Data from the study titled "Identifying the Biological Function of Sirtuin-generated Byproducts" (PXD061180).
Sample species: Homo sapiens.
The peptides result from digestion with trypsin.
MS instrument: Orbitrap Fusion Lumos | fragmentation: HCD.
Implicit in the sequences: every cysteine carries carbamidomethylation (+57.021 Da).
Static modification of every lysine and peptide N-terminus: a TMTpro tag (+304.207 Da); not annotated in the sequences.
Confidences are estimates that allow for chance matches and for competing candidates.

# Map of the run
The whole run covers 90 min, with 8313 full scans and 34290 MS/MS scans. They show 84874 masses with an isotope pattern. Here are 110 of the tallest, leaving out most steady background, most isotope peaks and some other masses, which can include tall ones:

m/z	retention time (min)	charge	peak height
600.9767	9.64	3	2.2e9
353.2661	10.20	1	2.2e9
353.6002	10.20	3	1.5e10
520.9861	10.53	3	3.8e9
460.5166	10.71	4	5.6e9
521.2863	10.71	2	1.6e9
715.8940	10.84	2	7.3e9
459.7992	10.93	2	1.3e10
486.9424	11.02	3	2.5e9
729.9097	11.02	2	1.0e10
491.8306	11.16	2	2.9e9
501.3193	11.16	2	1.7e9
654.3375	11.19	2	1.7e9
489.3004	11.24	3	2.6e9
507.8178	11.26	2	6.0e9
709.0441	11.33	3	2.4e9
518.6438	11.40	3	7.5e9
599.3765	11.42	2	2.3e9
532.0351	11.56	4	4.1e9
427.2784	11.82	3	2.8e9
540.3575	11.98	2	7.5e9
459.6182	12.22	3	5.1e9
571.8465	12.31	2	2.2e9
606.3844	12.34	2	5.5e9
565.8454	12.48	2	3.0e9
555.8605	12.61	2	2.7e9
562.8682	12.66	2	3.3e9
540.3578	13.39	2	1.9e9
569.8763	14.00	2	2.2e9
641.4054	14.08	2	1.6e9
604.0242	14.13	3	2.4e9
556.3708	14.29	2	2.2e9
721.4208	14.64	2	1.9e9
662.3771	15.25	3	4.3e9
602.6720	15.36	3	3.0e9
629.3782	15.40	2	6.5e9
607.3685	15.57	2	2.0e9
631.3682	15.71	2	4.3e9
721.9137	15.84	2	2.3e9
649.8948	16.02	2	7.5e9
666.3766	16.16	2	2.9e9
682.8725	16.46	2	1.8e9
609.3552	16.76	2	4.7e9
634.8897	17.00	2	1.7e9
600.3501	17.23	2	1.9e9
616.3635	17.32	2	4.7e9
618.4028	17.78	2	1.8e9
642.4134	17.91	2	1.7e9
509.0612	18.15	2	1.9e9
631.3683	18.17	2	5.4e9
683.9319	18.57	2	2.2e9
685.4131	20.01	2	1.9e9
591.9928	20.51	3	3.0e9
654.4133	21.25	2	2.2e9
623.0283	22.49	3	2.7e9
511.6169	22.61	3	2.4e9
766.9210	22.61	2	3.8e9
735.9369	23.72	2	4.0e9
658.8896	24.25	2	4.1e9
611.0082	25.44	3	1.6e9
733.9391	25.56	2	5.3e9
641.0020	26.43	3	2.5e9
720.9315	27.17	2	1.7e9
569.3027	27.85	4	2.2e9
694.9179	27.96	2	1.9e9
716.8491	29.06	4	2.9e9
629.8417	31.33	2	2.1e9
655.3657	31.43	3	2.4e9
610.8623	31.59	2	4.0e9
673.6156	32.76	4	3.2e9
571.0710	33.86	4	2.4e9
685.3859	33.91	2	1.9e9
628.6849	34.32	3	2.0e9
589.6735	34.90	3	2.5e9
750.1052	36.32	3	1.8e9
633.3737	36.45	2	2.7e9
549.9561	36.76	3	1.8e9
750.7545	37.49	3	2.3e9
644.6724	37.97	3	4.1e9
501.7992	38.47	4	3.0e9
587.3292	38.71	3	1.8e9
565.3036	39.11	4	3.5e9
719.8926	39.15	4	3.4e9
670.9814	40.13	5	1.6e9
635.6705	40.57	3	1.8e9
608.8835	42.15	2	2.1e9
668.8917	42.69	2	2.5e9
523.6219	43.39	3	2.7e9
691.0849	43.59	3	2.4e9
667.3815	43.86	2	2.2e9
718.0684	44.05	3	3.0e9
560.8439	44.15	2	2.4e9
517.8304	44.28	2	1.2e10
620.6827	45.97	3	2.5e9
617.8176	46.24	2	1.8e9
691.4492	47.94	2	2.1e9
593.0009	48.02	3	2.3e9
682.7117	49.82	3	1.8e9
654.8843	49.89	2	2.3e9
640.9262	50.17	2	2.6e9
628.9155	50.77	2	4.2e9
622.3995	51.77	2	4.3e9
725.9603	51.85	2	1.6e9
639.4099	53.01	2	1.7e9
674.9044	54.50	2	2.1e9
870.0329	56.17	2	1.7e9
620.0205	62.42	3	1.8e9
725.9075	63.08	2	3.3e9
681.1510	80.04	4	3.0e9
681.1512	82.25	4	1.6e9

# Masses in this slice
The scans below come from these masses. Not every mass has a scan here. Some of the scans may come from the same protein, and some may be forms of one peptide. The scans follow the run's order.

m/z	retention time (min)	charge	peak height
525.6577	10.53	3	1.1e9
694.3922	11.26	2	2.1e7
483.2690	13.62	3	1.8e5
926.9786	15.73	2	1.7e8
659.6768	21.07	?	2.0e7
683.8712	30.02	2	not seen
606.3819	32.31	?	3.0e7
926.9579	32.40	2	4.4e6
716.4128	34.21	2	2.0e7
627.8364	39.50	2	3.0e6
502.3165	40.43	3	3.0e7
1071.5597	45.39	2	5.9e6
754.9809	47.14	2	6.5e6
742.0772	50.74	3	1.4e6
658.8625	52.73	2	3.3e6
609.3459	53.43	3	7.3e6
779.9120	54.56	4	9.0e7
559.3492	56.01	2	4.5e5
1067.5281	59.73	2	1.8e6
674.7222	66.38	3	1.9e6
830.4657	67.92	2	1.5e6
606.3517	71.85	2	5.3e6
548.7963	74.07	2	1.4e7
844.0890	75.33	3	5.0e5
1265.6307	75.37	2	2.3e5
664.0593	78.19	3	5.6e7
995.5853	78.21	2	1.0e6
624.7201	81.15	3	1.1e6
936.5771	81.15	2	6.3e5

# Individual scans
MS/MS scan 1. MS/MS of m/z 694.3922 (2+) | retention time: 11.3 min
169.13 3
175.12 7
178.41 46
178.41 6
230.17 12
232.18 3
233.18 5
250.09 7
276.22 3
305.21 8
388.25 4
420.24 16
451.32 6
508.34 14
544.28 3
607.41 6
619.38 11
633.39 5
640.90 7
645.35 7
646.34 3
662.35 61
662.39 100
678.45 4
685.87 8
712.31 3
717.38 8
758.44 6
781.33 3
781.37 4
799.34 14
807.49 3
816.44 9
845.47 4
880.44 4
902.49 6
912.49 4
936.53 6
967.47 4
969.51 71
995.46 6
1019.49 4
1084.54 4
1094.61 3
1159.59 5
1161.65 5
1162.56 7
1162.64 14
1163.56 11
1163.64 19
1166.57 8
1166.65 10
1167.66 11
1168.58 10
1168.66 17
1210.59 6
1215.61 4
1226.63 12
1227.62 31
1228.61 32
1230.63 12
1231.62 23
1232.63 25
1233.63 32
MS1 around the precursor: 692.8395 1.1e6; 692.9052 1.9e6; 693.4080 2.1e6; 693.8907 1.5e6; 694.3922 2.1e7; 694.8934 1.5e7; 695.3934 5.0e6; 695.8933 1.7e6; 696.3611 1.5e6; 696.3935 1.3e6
Putative peptide: M(+15.99)EEAVGK, probability 90%
Fragment annotation: 305.21 [cleaved tag], 451.32 [y1], 508.34 [y2], 607.41 [y3], 646.34 [b3-CH4SO], 662.39 [p-CH4SO^2], 678.45 [y4], 685.87 [p-NH3^2], 717.38 [b4-CH4SO], 781.37 [b4], 807.49 [y5], 816.44 [b5-CH4SO], 880.44 [b5], 936.53 [y6]
Likely also present: DGPALSGPQSR (2+, m/z 694.88): 175.12 [y1], 544.28 [y5], 645.35 [b4], 758.44 [b5], 845.47 [b6], 902.49 [b7], 912.49 [y9], 969.51 [y10]

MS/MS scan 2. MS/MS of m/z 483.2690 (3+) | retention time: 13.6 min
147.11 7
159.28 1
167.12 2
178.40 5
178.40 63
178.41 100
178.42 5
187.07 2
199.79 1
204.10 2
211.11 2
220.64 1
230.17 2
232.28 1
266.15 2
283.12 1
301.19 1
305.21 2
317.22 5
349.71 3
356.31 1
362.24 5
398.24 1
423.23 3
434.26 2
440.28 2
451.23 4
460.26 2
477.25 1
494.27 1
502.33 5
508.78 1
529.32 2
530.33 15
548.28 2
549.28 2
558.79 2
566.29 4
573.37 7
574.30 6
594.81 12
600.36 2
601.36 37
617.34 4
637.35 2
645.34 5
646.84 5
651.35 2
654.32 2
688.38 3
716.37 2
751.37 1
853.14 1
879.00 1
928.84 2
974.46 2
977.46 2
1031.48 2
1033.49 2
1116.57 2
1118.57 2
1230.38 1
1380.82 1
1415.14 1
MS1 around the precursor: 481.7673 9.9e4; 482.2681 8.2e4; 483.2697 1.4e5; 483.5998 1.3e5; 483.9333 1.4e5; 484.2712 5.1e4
Putative peptide: not identified

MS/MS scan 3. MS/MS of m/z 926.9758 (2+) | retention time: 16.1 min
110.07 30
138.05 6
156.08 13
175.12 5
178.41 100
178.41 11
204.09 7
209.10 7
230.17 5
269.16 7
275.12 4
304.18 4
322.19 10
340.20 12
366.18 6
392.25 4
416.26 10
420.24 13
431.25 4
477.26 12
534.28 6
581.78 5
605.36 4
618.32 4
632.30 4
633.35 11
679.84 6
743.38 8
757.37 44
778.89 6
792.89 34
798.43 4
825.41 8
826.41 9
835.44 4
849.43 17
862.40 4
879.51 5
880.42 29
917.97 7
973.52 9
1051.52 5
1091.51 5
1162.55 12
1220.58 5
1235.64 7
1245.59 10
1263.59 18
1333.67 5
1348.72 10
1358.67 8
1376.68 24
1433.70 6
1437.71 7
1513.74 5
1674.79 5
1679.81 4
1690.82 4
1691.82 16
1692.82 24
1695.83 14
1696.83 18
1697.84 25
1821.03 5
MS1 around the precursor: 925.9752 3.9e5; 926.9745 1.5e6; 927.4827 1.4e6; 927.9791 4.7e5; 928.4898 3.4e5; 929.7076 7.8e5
Putative peptide: DNVCSPGGATIHALH, probability 90%
Fragment annotation: 110.07 [imm(H)], 156.08 [y1], 209.10 [internal HA], 269.16 [y2], 322.19 [y3-H2O], 340.20 [y3], 392.25 [a1], 420.24 [b1], 477.26 [y4], 534.28 [b2], 605.36 [a3], 633.35 [b3], 757.37 [b12^2], 792.89 [b13^2], 849.43 [b14^2], 862.40 [b5-H2O], 880.42 [b5], 973.52 [y10], 1091.51 [b8], 1162.55 [b9], 1220.58 [y12], 1245.59 [b10-H2O], 1263.59 [b10], 1358.67 [b11-H2O], 1376.68 [b11], 1433.70 [y14], 1513.74 [b12]

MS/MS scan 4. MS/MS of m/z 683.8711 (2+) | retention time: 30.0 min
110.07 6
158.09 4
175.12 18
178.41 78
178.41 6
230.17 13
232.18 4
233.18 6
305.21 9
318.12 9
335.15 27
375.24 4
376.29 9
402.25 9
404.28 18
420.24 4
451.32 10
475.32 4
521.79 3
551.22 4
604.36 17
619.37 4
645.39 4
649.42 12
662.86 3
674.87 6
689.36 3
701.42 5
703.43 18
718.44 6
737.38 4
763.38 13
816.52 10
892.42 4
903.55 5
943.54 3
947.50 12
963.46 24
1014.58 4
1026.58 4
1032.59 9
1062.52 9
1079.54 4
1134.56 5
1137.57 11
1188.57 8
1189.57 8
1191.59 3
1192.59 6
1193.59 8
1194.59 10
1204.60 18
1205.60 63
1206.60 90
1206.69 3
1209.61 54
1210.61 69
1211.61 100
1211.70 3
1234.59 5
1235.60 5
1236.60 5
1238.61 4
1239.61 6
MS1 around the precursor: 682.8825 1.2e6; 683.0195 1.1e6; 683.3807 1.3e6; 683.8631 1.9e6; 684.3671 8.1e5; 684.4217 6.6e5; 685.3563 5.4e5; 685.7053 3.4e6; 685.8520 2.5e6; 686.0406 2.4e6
Putative peptide: VAEVLSECR, probability 99%
Fragment annotation: 158.09 [y1-NH3], 175.12 [y1], 305.21 [cleaved tag], 318.12 [y2-NH3], 335.15 [y2], 376.29 [a1], 404.28 [b1], 475.32 [b2], 551.22 [y4], 604.36 [b3], 674.87 [p-H2O^2], 703.43 [b4], 763.38 [y6], 816.52 [b5], 892.42 [y7], 903.55 [b6], 963.46 [y8], 1014.58 [b7-H2O], 1032.59 [b7]

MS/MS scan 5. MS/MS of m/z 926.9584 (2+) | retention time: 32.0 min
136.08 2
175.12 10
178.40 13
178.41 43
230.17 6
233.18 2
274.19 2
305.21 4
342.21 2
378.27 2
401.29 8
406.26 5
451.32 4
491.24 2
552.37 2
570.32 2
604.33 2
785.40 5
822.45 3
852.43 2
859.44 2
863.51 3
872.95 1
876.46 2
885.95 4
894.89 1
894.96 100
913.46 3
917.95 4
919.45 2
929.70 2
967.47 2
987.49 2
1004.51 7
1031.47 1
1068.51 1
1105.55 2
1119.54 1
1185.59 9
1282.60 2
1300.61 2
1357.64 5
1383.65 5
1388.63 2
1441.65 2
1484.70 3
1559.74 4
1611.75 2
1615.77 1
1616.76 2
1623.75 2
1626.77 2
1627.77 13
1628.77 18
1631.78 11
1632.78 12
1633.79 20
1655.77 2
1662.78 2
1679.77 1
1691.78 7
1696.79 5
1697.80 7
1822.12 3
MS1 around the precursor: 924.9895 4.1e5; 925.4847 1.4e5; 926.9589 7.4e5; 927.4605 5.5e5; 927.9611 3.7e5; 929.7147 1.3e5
Putative peptide: TTYDQM(+15.99)YNDLLR, probability 80%; else TM(+15.99)DYAEVSNTFVR, probability 10%
Fragment annotation (first sequence): 136.08 [imm(Y)], 175.12 [y1], 305.21 [cleaved tag], 378.27 [a1], 401.29 [y3], 406.26 [b1], 785.40 [b4], 876.46 [y7-CH4SO], 894.96 [p-CH4SO^2], 913.46 [b5], 917.95 [p-H2O^2], 1004.51 [y8-CH4SO], 1068.51 [y8], 1119.54 [y9-CH4SO], 1282.60 [y10-CH4SO], 1383.65 [y11-CH4SO], 1388.63 [b9-CH4SO]

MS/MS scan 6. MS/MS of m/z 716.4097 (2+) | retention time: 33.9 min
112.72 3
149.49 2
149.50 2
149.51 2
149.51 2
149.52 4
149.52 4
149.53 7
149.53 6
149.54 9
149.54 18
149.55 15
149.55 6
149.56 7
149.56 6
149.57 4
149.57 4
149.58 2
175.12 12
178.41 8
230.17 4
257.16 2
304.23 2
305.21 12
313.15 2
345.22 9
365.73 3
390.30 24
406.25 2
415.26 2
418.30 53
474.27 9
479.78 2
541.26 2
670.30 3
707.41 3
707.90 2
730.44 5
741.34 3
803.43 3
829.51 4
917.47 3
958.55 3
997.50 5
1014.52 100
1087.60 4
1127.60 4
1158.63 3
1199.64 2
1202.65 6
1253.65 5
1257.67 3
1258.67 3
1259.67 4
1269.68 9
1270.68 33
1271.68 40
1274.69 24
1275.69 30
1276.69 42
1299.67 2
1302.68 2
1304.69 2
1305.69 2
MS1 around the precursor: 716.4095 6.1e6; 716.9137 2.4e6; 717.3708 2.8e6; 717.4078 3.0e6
Putative peptide: IPNTVEEAVR, probability 99%
Fragment annotation: 175.12 [y1], 257.16 [y2-NH3], 305.21 [cleaved tag], 313.15 [internal PNT], 345.22 [y3], 390.30 [a1], 418.30 [b1], 474.27 [y4], 541.26 [internal PNTVE], 670.30 [internal PNTVEE], 707.41 [p-H2O^2], 707.90 [p-NH3^2], 730.44 [b4], 803.43 [y7], 829.51 [b5], 917.47 [y8], 958.55 [b6], 997.50 [y9-NH3], 1014.52 [y9], 1087.60 [b7], 1158.63 [b8]

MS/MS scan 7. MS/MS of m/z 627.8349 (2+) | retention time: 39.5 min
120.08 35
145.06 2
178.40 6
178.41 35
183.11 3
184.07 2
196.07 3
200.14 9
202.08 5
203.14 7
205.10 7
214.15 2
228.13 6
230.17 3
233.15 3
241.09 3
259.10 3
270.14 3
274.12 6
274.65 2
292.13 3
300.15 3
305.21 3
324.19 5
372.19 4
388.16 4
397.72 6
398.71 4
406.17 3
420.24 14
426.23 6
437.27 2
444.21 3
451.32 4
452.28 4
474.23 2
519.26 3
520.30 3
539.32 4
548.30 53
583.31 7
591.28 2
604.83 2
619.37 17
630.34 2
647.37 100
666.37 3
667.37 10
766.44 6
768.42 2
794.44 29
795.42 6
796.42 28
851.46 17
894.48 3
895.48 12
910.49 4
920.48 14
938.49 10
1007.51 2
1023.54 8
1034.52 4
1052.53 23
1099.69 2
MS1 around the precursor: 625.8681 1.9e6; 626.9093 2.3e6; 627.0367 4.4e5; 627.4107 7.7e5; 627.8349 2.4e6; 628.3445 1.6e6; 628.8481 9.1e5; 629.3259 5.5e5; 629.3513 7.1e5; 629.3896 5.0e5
Putative peptide: DQVFGSNLA, probability 99%
Fragment annotation: 120.08 [imm(F)], 145.06 [internal GS], 184.07 [internal SN-H2O], 200.14 [internal QV-CO], 202.08 [internal SN], 203.14 [y2], 205.10 [internal FG], 228.13 [internal QV], 241.09 [internal GSN-H2O], 259.10 [internal GSN], 274.12 [internal FGS-H2O], 292.13 [internal FGS], 300.15 [y3-NH3], 305.21 [cleaved tag], 372.19 [internal GSNL], 406.17 [internal FGSN], 420.24 [b1], 444.21 [y5-NH3], 520.30 [a2], 548.30 [b2], 591.28 [y6-NH3], 619.37 [a3], 630.34 [b3-NH3], 647.37 [b3], 766.44 [a4], 794.44 [b4], 851.46 [b5], 910.49 [a6], 920.48 [b6-H2O], 938.49 [b6], 1034.52 [b7-H2O], 1052.53 [b7]

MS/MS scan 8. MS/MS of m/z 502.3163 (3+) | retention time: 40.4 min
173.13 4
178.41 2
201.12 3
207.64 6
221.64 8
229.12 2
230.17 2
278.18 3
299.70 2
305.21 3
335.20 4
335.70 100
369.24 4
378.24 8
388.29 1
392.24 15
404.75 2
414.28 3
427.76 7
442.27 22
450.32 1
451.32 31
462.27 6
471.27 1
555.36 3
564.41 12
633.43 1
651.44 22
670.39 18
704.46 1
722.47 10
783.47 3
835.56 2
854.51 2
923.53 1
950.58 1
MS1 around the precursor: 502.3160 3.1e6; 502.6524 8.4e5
Putative peptide: HLDLASLK, probability 99%
Fragment annotation: 173.13 [internal SL-CO], 201.12 [internal SL], 221.64 [b1^2], 229.12 [internal LD], 278.18 [b2^2], 305.21 [cleaved tag], 335.70 [b3^2], 392.24 [b4^2], 414.28 [a1], 427.76 [b5^2], 442.27 [b1], 451.32 [y1], 462.27 [b6-H2O^2], 471.27 [b6^2], 555.36 [b2], 564.41 [y2], 633.43 [y3-H2O], 651.44 [y3], 670.39 [b3], 704.46 [y4-H2O], 722.47 [y4], 783.47 [b4], 835.56 [y5], 854.51 [b5], 923.53 [b6-H2O], 950.58 [y6]

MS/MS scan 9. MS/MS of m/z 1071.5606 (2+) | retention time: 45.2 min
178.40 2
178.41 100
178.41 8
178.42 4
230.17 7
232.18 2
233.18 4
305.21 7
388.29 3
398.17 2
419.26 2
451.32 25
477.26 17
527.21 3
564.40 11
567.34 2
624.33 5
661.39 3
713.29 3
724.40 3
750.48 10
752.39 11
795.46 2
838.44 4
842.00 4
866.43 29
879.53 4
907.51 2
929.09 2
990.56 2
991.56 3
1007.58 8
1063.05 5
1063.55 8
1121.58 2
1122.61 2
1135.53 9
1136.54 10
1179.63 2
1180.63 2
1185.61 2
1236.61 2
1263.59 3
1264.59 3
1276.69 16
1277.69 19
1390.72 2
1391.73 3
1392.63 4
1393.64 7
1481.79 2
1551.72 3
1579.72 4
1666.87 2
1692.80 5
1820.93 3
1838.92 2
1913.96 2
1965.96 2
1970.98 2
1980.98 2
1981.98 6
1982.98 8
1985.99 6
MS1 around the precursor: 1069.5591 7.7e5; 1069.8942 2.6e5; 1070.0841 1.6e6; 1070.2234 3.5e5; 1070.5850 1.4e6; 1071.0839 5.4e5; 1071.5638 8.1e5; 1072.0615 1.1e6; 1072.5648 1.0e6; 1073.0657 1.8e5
Putative peptide: GDFQNPGDQEWLK, probability 99%
Fragment annotation: 305.21 [cleaved tag], 398.17 [internal PGDQ], 451.32 [y1], 477.26 [b2], 527.21 [internal PGDQE], 564.40 [y2], 624.33 [b3], 713.29 [internal PGDQEW], 724.40 [a4], 750.48 [y3], 752.39 [b4], 838.44 [a5], 866.43 [b5], 879.53 [y4], 990.56 [y5-NH3], 991.56 [y5-NH3 iso1], 1007.58 [y5], 1063.05 [p-NH3^2], 1063.55 [p-NH3^2 iso1], 1122.61 [y6], 1135.53 [b8], 1136.54 [b8 iso1], 1179.63 [y7], 1180.63 [y7 iso1], 1263.59 [b9], 1264.59 [b9 iso1], 1276.69 [y8], 1277.69 [y8 iso1], 1390.72 [y9], 1392.63 [b10]
Likely also present: YVIDYYDGGEVNK (2+, m/z 1072.06): 567.34 [b2], 795.46 [b4], 907.51 [y6], 1185.61 [y8], 1236.61 [b7], 1692.80 [b12]

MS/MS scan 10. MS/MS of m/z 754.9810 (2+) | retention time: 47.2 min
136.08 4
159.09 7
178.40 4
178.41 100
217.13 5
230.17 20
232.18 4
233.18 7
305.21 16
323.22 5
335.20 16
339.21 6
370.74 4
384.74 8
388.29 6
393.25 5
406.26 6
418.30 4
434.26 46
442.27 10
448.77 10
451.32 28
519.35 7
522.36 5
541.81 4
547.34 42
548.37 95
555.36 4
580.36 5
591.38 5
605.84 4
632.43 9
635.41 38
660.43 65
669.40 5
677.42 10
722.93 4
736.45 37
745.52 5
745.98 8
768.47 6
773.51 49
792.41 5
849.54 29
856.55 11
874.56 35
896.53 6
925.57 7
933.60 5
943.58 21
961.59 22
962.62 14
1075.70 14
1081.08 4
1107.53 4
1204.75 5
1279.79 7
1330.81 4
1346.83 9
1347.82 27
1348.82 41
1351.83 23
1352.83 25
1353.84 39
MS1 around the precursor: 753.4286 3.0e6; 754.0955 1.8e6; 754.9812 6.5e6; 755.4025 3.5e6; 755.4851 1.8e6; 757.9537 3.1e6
Putative peptide: ELLLTSPK, probability 99%
Fragment annotation: 305.21 [cleaved tag], 406.26 [a1], 434.26 [b1], 451.32 [y1], 519.35 [a2], 547.34 [b2], 548.37 [y2], 632.43 [a3], 635.41 [y3], 660.43 [b3], 736.45 [y4], 745.52 [a4], 745.98 [p-H2O^2], 773.51 [b4], 849.54 [y5], 856.55 [b5-H2O], 874.56 [b5], 933.60 [a6], 943.58 [b6-H2O], 961.59 [b6], 962.62 [y6], 1075.70 [y7]

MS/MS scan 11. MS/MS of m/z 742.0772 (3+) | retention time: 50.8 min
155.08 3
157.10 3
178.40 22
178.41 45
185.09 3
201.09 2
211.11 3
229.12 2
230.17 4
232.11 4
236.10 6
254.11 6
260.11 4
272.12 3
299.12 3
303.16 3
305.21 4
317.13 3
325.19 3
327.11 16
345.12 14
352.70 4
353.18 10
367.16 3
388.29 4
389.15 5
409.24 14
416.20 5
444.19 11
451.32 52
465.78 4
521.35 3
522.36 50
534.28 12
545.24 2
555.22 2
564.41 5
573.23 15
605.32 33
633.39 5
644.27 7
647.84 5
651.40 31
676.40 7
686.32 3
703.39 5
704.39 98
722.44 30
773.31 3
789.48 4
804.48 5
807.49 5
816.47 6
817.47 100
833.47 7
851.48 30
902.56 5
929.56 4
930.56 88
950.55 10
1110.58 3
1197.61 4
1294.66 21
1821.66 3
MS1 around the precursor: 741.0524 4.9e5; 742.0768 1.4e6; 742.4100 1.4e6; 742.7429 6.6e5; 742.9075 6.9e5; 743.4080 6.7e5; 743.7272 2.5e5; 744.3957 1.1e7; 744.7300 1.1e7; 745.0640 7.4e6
Putative peptide: NDAVILPSCVEAEAK, probability 99%
Fragment annotation: 157.10 [internal PS-CO], 185.09 [internal PS], 201.09 [internal EA], 211.11 [internal VE-H2O], 229.12 [internal VE], 232.11 [internal CV-CO], 254.11 [internal AEA-H2O], 260.11 [internal CV], 272.12 [internal AEA], 305.21 [cleaved tag], 327.11 [internal PSC-H2O], 345.12 [internal PSC], 389.15 [internal CVE], 444.19 [internal PSCV], 451.32 [y1], 522.36 [y2], 534.28 [b2], 573.23 [internal PSCVE], 605.32 [b3], 633.39 [y3-H2O], 644.27 [internal PSCVEA], 647.84 [y9^2], 651.40 [y3], 676.40 [a4], 704.39 [b4], 722.44 [y4], 789.48 [a5], 817.47 [b5], 833.47 [y5-H2O], 851.48 [y5], 902.56 [a6], 930.56 [b6], 950.55 [y6], 1110.58 [y7], 1197.61 [y8], 1294.66 [y9]

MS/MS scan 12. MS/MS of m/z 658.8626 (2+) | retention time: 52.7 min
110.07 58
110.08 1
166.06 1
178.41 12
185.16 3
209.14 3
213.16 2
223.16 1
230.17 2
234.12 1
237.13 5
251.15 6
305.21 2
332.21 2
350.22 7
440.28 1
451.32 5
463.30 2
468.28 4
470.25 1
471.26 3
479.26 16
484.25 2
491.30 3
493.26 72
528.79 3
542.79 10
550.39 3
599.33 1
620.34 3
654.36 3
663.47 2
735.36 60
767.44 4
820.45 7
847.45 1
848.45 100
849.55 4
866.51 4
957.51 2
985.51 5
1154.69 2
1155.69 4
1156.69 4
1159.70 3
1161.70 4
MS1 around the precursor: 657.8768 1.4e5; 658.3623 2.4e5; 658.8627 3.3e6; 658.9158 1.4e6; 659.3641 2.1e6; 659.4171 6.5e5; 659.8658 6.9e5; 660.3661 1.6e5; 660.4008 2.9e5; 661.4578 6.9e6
Putative peptide: WEDIHVIT, probability 98%
Fragment annotation: 110.07 [imm(H)], 185.16 [internal VI-CO], 209.14 [internal HV-CO], 213.16 [internal VI], 223.16 [internal IH-CO], 237.13 [internal HV], 251.15 [internal IH], 305.21 [cleaved tag], 350.22 [internal IHV], 463.30 [a1], 484.25 [b5-H2O^2], 491.30 [b1], 493.26 [b5^2], 542.79 [b6^2], 599.33 [b7^2], 620.34 [b2], 735.36 [b3], 820.45 [a4], 848.45 [b4], 957.51 [a5], 985.51 [b5]

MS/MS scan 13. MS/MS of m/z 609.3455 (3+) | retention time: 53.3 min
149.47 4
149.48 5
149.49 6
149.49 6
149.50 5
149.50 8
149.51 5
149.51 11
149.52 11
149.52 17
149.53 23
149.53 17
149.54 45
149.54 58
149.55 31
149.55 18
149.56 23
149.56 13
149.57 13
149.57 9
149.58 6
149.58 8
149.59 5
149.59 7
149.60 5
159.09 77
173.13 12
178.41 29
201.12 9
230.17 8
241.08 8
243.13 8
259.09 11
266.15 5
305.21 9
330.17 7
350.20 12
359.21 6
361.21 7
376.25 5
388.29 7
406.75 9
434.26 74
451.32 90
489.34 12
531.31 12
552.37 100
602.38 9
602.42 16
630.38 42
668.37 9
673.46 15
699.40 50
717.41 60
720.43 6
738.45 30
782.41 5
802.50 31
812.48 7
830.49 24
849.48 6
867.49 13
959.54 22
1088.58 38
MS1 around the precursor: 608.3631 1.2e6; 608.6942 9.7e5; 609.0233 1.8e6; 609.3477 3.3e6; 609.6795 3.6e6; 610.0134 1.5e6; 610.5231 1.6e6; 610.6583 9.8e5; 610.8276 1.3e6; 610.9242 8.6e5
Putative peptide: EPVSLEEWTK, probability 99%
Fragment annotation: 159.09 [imm(W)], 173.13 [internal SL-CO], 201.12 [internal SL], 241.08 [internal EE-H2O], 243.13 [internal LE], 259.09 [internal EE], 305.21 [cleaved tag], 330.17 [internal SLE], 361.21 [y3-NH3^2], 434.26 [b1], 451.32 [y1], 531.31 [b2], 552.37 [y2], 602.38 [a3], 630.38 [b3], 699.40 [b4-H2O], 717.41 [b4], 720.43 [y3-H2O], 738.45 [y3], 812.48 [b5-H2O], 830.49 [b5], 849.48 [y4-H2O], 867.49 [y4], 959.54 [b6], 1088.58 [b7]
Likely also present: ALLAEIQNGCK (3+, m/z 609.02): 489.34 [b2], 602.42 [b3], 668.37 [y3], 673.46 [b4], 782.41 [y4], 802.50 [b5]

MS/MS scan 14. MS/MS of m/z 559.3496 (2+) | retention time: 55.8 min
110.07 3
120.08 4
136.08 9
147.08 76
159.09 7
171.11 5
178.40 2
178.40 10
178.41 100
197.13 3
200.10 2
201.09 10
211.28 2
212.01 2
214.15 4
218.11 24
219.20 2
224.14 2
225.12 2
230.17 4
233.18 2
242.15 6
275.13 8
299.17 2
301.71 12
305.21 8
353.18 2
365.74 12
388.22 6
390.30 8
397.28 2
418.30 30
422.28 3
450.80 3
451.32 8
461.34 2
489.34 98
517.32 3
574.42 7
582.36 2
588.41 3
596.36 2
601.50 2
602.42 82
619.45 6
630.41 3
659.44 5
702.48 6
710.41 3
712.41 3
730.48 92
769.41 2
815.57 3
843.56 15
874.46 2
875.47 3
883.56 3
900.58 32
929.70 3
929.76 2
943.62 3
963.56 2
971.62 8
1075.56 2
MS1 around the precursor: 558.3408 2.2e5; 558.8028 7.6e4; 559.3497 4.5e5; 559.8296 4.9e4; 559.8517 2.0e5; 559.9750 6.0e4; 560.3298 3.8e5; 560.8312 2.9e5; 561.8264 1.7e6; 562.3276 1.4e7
Putative peptide: LAIQLGAQ, probability 99%
Fragment annotation: 147.08 [y1], 171.11 [internal LG], 200.10 [y2-H2O], 201.09 [y2-NH3], 214.15 [internal IQ-CO], 218.11 [y2], 242.15 [internal IQ], 275.13 [y3], 299.17 [internal QLG], 305.21 [cleaved tag], 388.22 [y4], 390.30 [a1], 418.30 [b1], 461.34 [a2], 489.34 [b2], 574.42 [a3], 602.42 [b3], 702.48 [a4], 730.48 [b4], 815.57 [a5], 843.56 [b5], 883.56 [b6-NH3], 900.58 [b6], 943.62 [a7], 971.62 [b7]

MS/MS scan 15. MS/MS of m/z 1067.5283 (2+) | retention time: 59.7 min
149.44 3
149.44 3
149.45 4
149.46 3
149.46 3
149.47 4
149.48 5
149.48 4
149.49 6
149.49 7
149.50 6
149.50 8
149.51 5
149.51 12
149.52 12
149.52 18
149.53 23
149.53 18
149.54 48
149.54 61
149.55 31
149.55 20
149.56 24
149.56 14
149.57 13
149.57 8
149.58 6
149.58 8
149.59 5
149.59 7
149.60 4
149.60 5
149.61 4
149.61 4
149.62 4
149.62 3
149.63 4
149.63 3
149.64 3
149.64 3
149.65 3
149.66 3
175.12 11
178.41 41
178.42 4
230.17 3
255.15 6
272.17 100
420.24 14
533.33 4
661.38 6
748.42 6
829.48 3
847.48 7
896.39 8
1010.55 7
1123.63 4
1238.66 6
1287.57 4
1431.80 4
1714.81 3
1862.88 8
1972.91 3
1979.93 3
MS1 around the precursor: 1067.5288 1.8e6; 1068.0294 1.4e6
Putative peptide: DIQSVYLDTTFCDPR, probability 99%
Fragment annotation: 175.12 [y1], 255.15 [y2-NH3], 272.17 [y2], 420.24 [b1], 533.33 [b2], 661.38 [b3], 748.42 [b4], 829.48 [b5-H2O], 847.48 [b5], 896.39 [y7], 1010.55 [b6], 1123.63 [b7], 1238.66 [b8], 1287.57 [y10], 1714.81 [y14], 1862.88 [b13]

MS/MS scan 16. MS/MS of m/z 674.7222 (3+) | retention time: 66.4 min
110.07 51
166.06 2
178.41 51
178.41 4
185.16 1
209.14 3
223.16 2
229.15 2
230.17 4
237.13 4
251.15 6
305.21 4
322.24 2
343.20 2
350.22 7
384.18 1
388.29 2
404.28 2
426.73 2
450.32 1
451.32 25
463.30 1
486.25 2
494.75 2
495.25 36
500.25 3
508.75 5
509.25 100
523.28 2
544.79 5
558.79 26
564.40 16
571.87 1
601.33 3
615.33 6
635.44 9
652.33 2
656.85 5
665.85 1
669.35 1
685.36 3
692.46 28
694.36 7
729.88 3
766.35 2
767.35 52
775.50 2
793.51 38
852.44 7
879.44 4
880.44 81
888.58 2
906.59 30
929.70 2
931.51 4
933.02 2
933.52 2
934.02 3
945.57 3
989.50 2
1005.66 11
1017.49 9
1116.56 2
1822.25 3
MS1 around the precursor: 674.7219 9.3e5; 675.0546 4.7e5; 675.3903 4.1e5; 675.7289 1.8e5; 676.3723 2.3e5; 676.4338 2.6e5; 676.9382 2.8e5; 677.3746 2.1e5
Putative peptide: W(+31.99)EDIHVITGALK, probability 90%
Fragment annotation: 110.07 [imm(H)], 209.14 [internal HV-CO], 223.16 [internal IH-CO], 237.13 [internal HV], 251.15 [internal IH], 305.21 [cleaved tag], 343.20 [internal ITGA], 350.22 [internal IHV], 451.32 [y1], 463.30 [internal IHVI], 500.25 [b5-H2O^2], 509.25 [b5^2], 523.28 [b1], 558.79 [b6^2], 564.40 [y2], 571.87 [y8^2], 615.33 [b7^2], 635.44 [y3], 652.33 [b2], 656.85 [b8-H2O^2], 665.85 [b8^2], 685.36 [b9-H2O^2], 692.46 [y4], 694.36 [b9^2], 729.88 [b10^2], 767.35 [b3], 775.50 [y5-H2O], 793.51 [y5], 852.44 [a4], 880.44 [b4], 888.58 [y6-H2O], 906.59 [y6], 989.50 [a5], 1005.66 [y7], 1017.49 [b5], 1116.56 [b6]

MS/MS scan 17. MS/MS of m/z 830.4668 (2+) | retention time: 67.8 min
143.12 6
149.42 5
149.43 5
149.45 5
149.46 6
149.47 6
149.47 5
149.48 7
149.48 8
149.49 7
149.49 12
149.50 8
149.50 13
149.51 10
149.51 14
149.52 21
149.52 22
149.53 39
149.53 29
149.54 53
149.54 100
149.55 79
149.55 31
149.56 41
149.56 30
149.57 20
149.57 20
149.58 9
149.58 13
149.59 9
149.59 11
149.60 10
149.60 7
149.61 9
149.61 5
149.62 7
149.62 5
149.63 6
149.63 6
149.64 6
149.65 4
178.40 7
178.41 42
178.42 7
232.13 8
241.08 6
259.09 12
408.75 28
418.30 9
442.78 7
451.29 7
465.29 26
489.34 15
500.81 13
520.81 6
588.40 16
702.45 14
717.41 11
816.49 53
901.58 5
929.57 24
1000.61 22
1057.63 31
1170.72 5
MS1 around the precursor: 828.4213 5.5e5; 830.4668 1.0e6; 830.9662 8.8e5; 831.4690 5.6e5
Putative peptide: LAVNNIAGIEEVN, probability 99%
Fragment annotation: 232.13 [y2], 418.30 [b1], 489.34 [b2], 588.40 [b3], 702.45 [b4], 816.49 [b5], 901.58 [a6], 929.57 [b6], 1000.61 [b7], 1057.63 [b8], 1170.72 [b9]

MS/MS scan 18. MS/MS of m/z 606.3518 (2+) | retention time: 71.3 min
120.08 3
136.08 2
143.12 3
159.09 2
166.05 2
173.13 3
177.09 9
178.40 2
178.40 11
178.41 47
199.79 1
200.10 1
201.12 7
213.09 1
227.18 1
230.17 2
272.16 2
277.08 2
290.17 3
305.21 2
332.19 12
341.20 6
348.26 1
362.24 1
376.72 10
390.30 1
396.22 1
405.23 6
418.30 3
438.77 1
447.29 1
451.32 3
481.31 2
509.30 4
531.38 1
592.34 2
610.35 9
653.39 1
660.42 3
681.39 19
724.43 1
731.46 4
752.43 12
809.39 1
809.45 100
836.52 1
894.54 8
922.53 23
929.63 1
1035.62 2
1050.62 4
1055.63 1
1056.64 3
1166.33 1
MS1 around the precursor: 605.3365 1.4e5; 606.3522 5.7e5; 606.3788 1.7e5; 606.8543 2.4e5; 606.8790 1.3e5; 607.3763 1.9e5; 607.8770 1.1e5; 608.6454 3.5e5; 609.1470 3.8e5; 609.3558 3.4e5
Putative peptide: GFTAAGILSA, probability 99%
Fragment annotation: 120.08 [imm(F)], 173.13 [internal LS-CO], 177.09 [y2], 200.10 [internal AAG], 201.12 [internal LS], 227.18 [internal IL], 272.16 [y3-H2O], 290.17 [y3], 305.21 [cleaved tag], 362.24 [b1], 481.31 [a2], 509.30 [b2], 592.34 [b3-H2O], 610.35 [b3], 653.39 [a4], 681.39 [b4], 724.43 [a5], 752.43 [b5], 809.45 [b6], 894.54 [a7], 922.53 [b7], 1035.62 [b8]

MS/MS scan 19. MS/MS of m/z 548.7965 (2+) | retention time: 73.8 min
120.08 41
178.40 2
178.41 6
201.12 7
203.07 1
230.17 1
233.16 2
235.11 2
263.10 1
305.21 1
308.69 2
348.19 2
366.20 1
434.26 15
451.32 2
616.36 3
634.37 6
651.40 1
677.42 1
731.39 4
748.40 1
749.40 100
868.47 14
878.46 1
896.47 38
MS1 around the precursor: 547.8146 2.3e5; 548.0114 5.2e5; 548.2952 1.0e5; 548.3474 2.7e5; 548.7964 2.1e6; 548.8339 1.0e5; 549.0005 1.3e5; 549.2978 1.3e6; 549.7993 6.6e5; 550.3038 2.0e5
Putative peptide: no confident match

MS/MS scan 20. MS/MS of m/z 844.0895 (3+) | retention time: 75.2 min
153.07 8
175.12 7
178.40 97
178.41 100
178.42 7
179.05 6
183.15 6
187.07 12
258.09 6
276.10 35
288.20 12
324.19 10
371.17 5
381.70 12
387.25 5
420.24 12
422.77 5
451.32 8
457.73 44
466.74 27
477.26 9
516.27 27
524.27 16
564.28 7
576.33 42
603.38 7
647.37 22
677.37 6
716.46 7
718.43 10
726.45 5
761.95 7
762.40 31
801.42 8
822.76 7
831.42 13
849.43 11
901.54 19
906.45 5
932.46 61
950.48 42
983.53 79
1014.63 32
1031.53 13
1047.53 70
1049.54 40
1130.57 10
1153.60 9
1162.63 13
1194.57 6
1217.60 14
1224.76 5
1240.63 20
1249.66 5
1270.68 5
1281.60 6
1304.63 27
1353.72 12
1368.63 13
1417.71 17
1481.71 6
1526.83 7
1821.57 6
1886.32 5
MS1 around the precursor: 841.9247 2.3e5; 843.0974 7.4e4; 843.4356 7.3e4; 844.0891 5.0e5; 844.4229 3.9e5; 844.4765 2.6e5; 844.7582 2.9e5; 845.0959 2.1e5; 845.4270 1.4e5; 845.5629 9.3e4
Putative peptide: DGVADSTVISSM(+15.99)PCLLM(+15.99)ELR, probability 99%
Fragment annotation: 175.12 [y1], 187.07 [internal AD], 258.09 [internal PC], 288.20 [y2], 371.17 [internal PCL], 420.24 [b1], 466.74 [y7-H2O^2], 477.26 [b2], 524.27 [y8^2], 564.28 [y4], 576.33 [b3], 647.37 [b4], 677.37 [y5], 726.45 [y6-CH4SO], 762.40 [b5], 822.76 [p-CH4SO^3], 831.42 [b6-H2O], 849.43 [b6], 932.46 [b7-H2O], 950.48 [b7], 983.53 [y8-CH4SO], 1031.53 [b8-H2O], 1047.53 [y8], 1049.54 [b8], 1130.57 [y9-CH4SO], 1162.63 [b9], 1194.57 [y9], 1217.60 [y10-CH4SO], 1249.66 [b10], 1281.60 [y10], 1304.63 [y11-CH4SO], 1368.63 [y11], 1417.71 [y12-CH4SO], 1481.71 [y12]

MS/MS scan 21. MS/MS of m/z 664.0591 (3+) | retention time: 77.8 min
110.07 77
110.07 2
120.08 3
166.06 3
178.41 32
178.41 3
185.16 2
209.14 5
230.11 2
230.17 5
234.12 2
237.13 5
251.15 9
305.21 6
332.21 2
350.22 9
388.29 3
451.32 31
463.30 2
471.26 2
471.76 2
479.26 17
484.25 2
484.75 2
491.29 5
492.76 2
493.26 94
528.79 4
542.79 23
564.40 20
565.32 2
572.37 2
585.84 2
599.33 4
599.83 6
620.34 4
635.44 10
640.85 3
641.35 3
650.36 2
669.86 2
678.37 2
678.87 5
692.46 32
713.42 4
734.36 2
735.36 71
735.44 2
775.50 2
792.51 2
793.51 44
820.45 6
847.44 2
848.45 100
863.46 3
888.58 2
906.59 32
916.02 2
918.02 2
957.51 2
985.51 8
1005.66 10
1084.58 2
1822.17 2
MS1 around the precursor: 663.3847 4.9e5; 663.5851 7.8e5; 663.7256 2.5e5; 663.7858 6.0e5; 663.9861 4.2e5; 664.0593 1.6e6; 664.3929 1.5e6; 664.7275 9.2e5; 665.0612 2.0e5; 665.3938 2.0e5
Relative to scan 16, this peptide measures about 31.99 Da lighter. The peaks in common include scan 16's y1, y2, y3, y4, y5, y6 and y7. Moved by the same mass: scan 16's b1 to 491.29, b2 to 620.34, b3 to 735.36, b4 to 848.45, b5 to 985.51.
Putative peptide: WEDIHVITGALK, probability 99%
Fragment annotation: 110.07 [imm(H)], 209.14 [internal HV-CO], 230.11 [internal TGA], 237.13 [internal HV], 251.15 [internal IH], 305.21 [cleaved tag], 350.22 [internal IHV], 451.32 [y1], 463.30 [a1], 484.25 [b5-H2O^2], 484.75 [b5-H2O^2 iso1], 491.29 [b1], 493.26 [b5^2], 542.79 [b6^2], 564.40 [y2], 599.33 [b7^2], 620.34 [b2], 635.44 [y3], 640.85 [b8-H2O^2], 641.35 [b8-H2O^2 iso1], 678.37 [b9^2], 692.46 [y4], 735.36 [b3], 775.50 [y5-H2O], 793.51 [y5], 820.45 [a4], 848.45 [b4], 888.58 [y6-H2O], 906.59 [y6], 957.51 [a5], 985.51 [b5], 1005.66 [y7], 1084.58 [b6]

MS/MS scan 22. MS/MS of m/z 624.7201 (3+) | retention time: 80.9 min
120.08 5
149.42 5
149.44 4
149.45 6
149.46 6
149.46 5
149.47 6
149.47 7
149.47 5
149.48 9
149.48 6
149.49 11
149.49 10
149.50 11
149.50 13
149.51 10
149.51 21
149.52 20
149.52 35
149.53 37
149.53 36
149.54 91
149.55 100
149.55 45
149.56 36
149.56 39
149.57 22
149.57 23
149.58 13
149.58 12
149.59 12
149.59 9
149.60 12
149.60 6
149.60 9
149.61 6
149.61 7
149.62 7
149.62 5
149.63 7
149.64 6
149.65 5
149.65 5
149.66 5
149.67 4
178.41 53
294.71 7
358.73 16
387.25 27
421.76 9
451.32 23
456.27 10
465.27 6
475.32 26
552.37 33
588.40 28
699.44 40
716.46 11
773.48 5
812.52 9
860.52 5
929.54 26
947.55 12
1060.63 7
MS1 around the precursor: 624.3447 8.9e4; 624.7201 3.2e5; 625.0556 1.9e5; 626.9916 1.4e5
Putative peptide: AVLQGSSLLFTK, probability 99%
Fragment annotation: 120.08 [imm(F)], 451.32 [y1], 475.32 [b2], 552.37 [y2], 588.40 [b3], 699.44 [y3], 716.46 [b4], 773.48 [b5], 812.52 [y4], 860.52 [b6], 929.54 [b7-H2O], 947.55 [b7], 1060.63 [b8]

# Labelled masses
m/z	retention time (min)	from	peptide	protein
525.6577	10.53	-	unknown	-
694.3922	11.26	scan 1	M(+15.99)EEAVGK	ARK2N
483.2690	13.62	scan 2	unknown	-
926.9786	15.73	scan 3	DNVCSPGGATIHALH	PYCR2
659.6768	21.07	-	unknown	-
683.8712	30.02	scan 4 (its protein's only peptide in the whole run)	VAEVLSECR	TRPC4AP (rests on one peptide)
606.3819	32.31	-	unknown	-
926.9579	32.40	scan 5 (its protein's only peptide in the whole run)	TTYDQM(+15.99)YNDLLR (uncertain)	SSU72, if the peptide is right (rests on one peptide)
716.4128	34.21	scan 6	IPNTVEEAVR	CSTF3
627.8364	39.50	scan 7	DQVFGSNLA	ARHGAP12
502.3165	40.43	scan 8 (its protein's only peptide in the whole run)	HLDLASLK	RDH13 (rests on one peptide)
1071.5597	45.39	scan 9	GDFQNPGDQEWLK	a variant or close relative of ARHGAP12
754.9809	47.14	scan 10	ELLLTSPK	DCLRE1C
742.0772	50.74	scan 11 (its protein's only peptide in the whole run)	NDAVILPSCVEAEAK	MORC3 (rests on one peptide)
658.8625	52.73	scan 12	WEDIHVIT	ARHGAP12
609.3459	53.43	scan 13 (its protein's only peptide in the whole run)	EPVSLEEWTK	TBC1D15 (rests on one peptide)
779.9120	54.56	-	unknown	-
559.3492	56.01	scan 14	LAIQLGAQ	PYCR2
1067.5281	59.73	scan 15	DIQSVYLDTTFCDPR	DCLRE1C
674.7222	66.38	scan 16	W(+31.99)EDIHVITGALK	ARHGAP12
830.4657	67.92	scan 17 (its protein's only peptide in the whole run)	LAVNNIAGIEEVN	BTF3L4 (rests on one peptide)
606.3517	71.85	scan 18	GFTAAGILSA	PYCR2
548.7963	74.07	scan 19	unknown	-
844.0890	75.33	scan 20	DGVADSTVISSM(+15.99)PCLLM(+15.99)ELR	ARK2N
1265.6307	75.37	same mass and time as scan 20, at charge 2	DGVADSTVISSM(+15.99)PCLLM(+15.99)ELR	ARK2N
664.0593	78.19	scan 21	WEDIHVITGALK	ARHGAP12
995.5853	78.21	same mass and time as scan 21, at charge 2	WEDIHVITGALK	ARHGAP12
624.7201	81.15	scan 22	AVLQGSSLLFTK	ARHGAP12
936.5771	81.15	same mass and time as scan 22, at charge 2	AVLQGSSLLFTK	ARHGAP12

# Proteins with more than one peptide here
- Scans 1 and 20: 2 peptides of Protein ARK2N (ARK2N, Q96B23). These scans cover residues 3-9 and 44-63 of its 404 residues.
- Scans 3, 14 and 18: 3 peptides of Pyrroline-5-carboxylate reductase 2 (PYCR2, Q96C36). These scans cover residues 18-27, 201-208 and 229-243 of its 320 residues.
- Scans 7, 9, 12, 16, 21 and 22: 5 peptides of Rho GTPase-activating protein 12 (ARHGAP12, Q8IWW6) or of its close relatives.
- Scans 10 and 15: 2 peptides of Protein artemis (DCLRE1C, Q96SD1). These scans cover residues 67-74 and 158-172 of its 692 residues.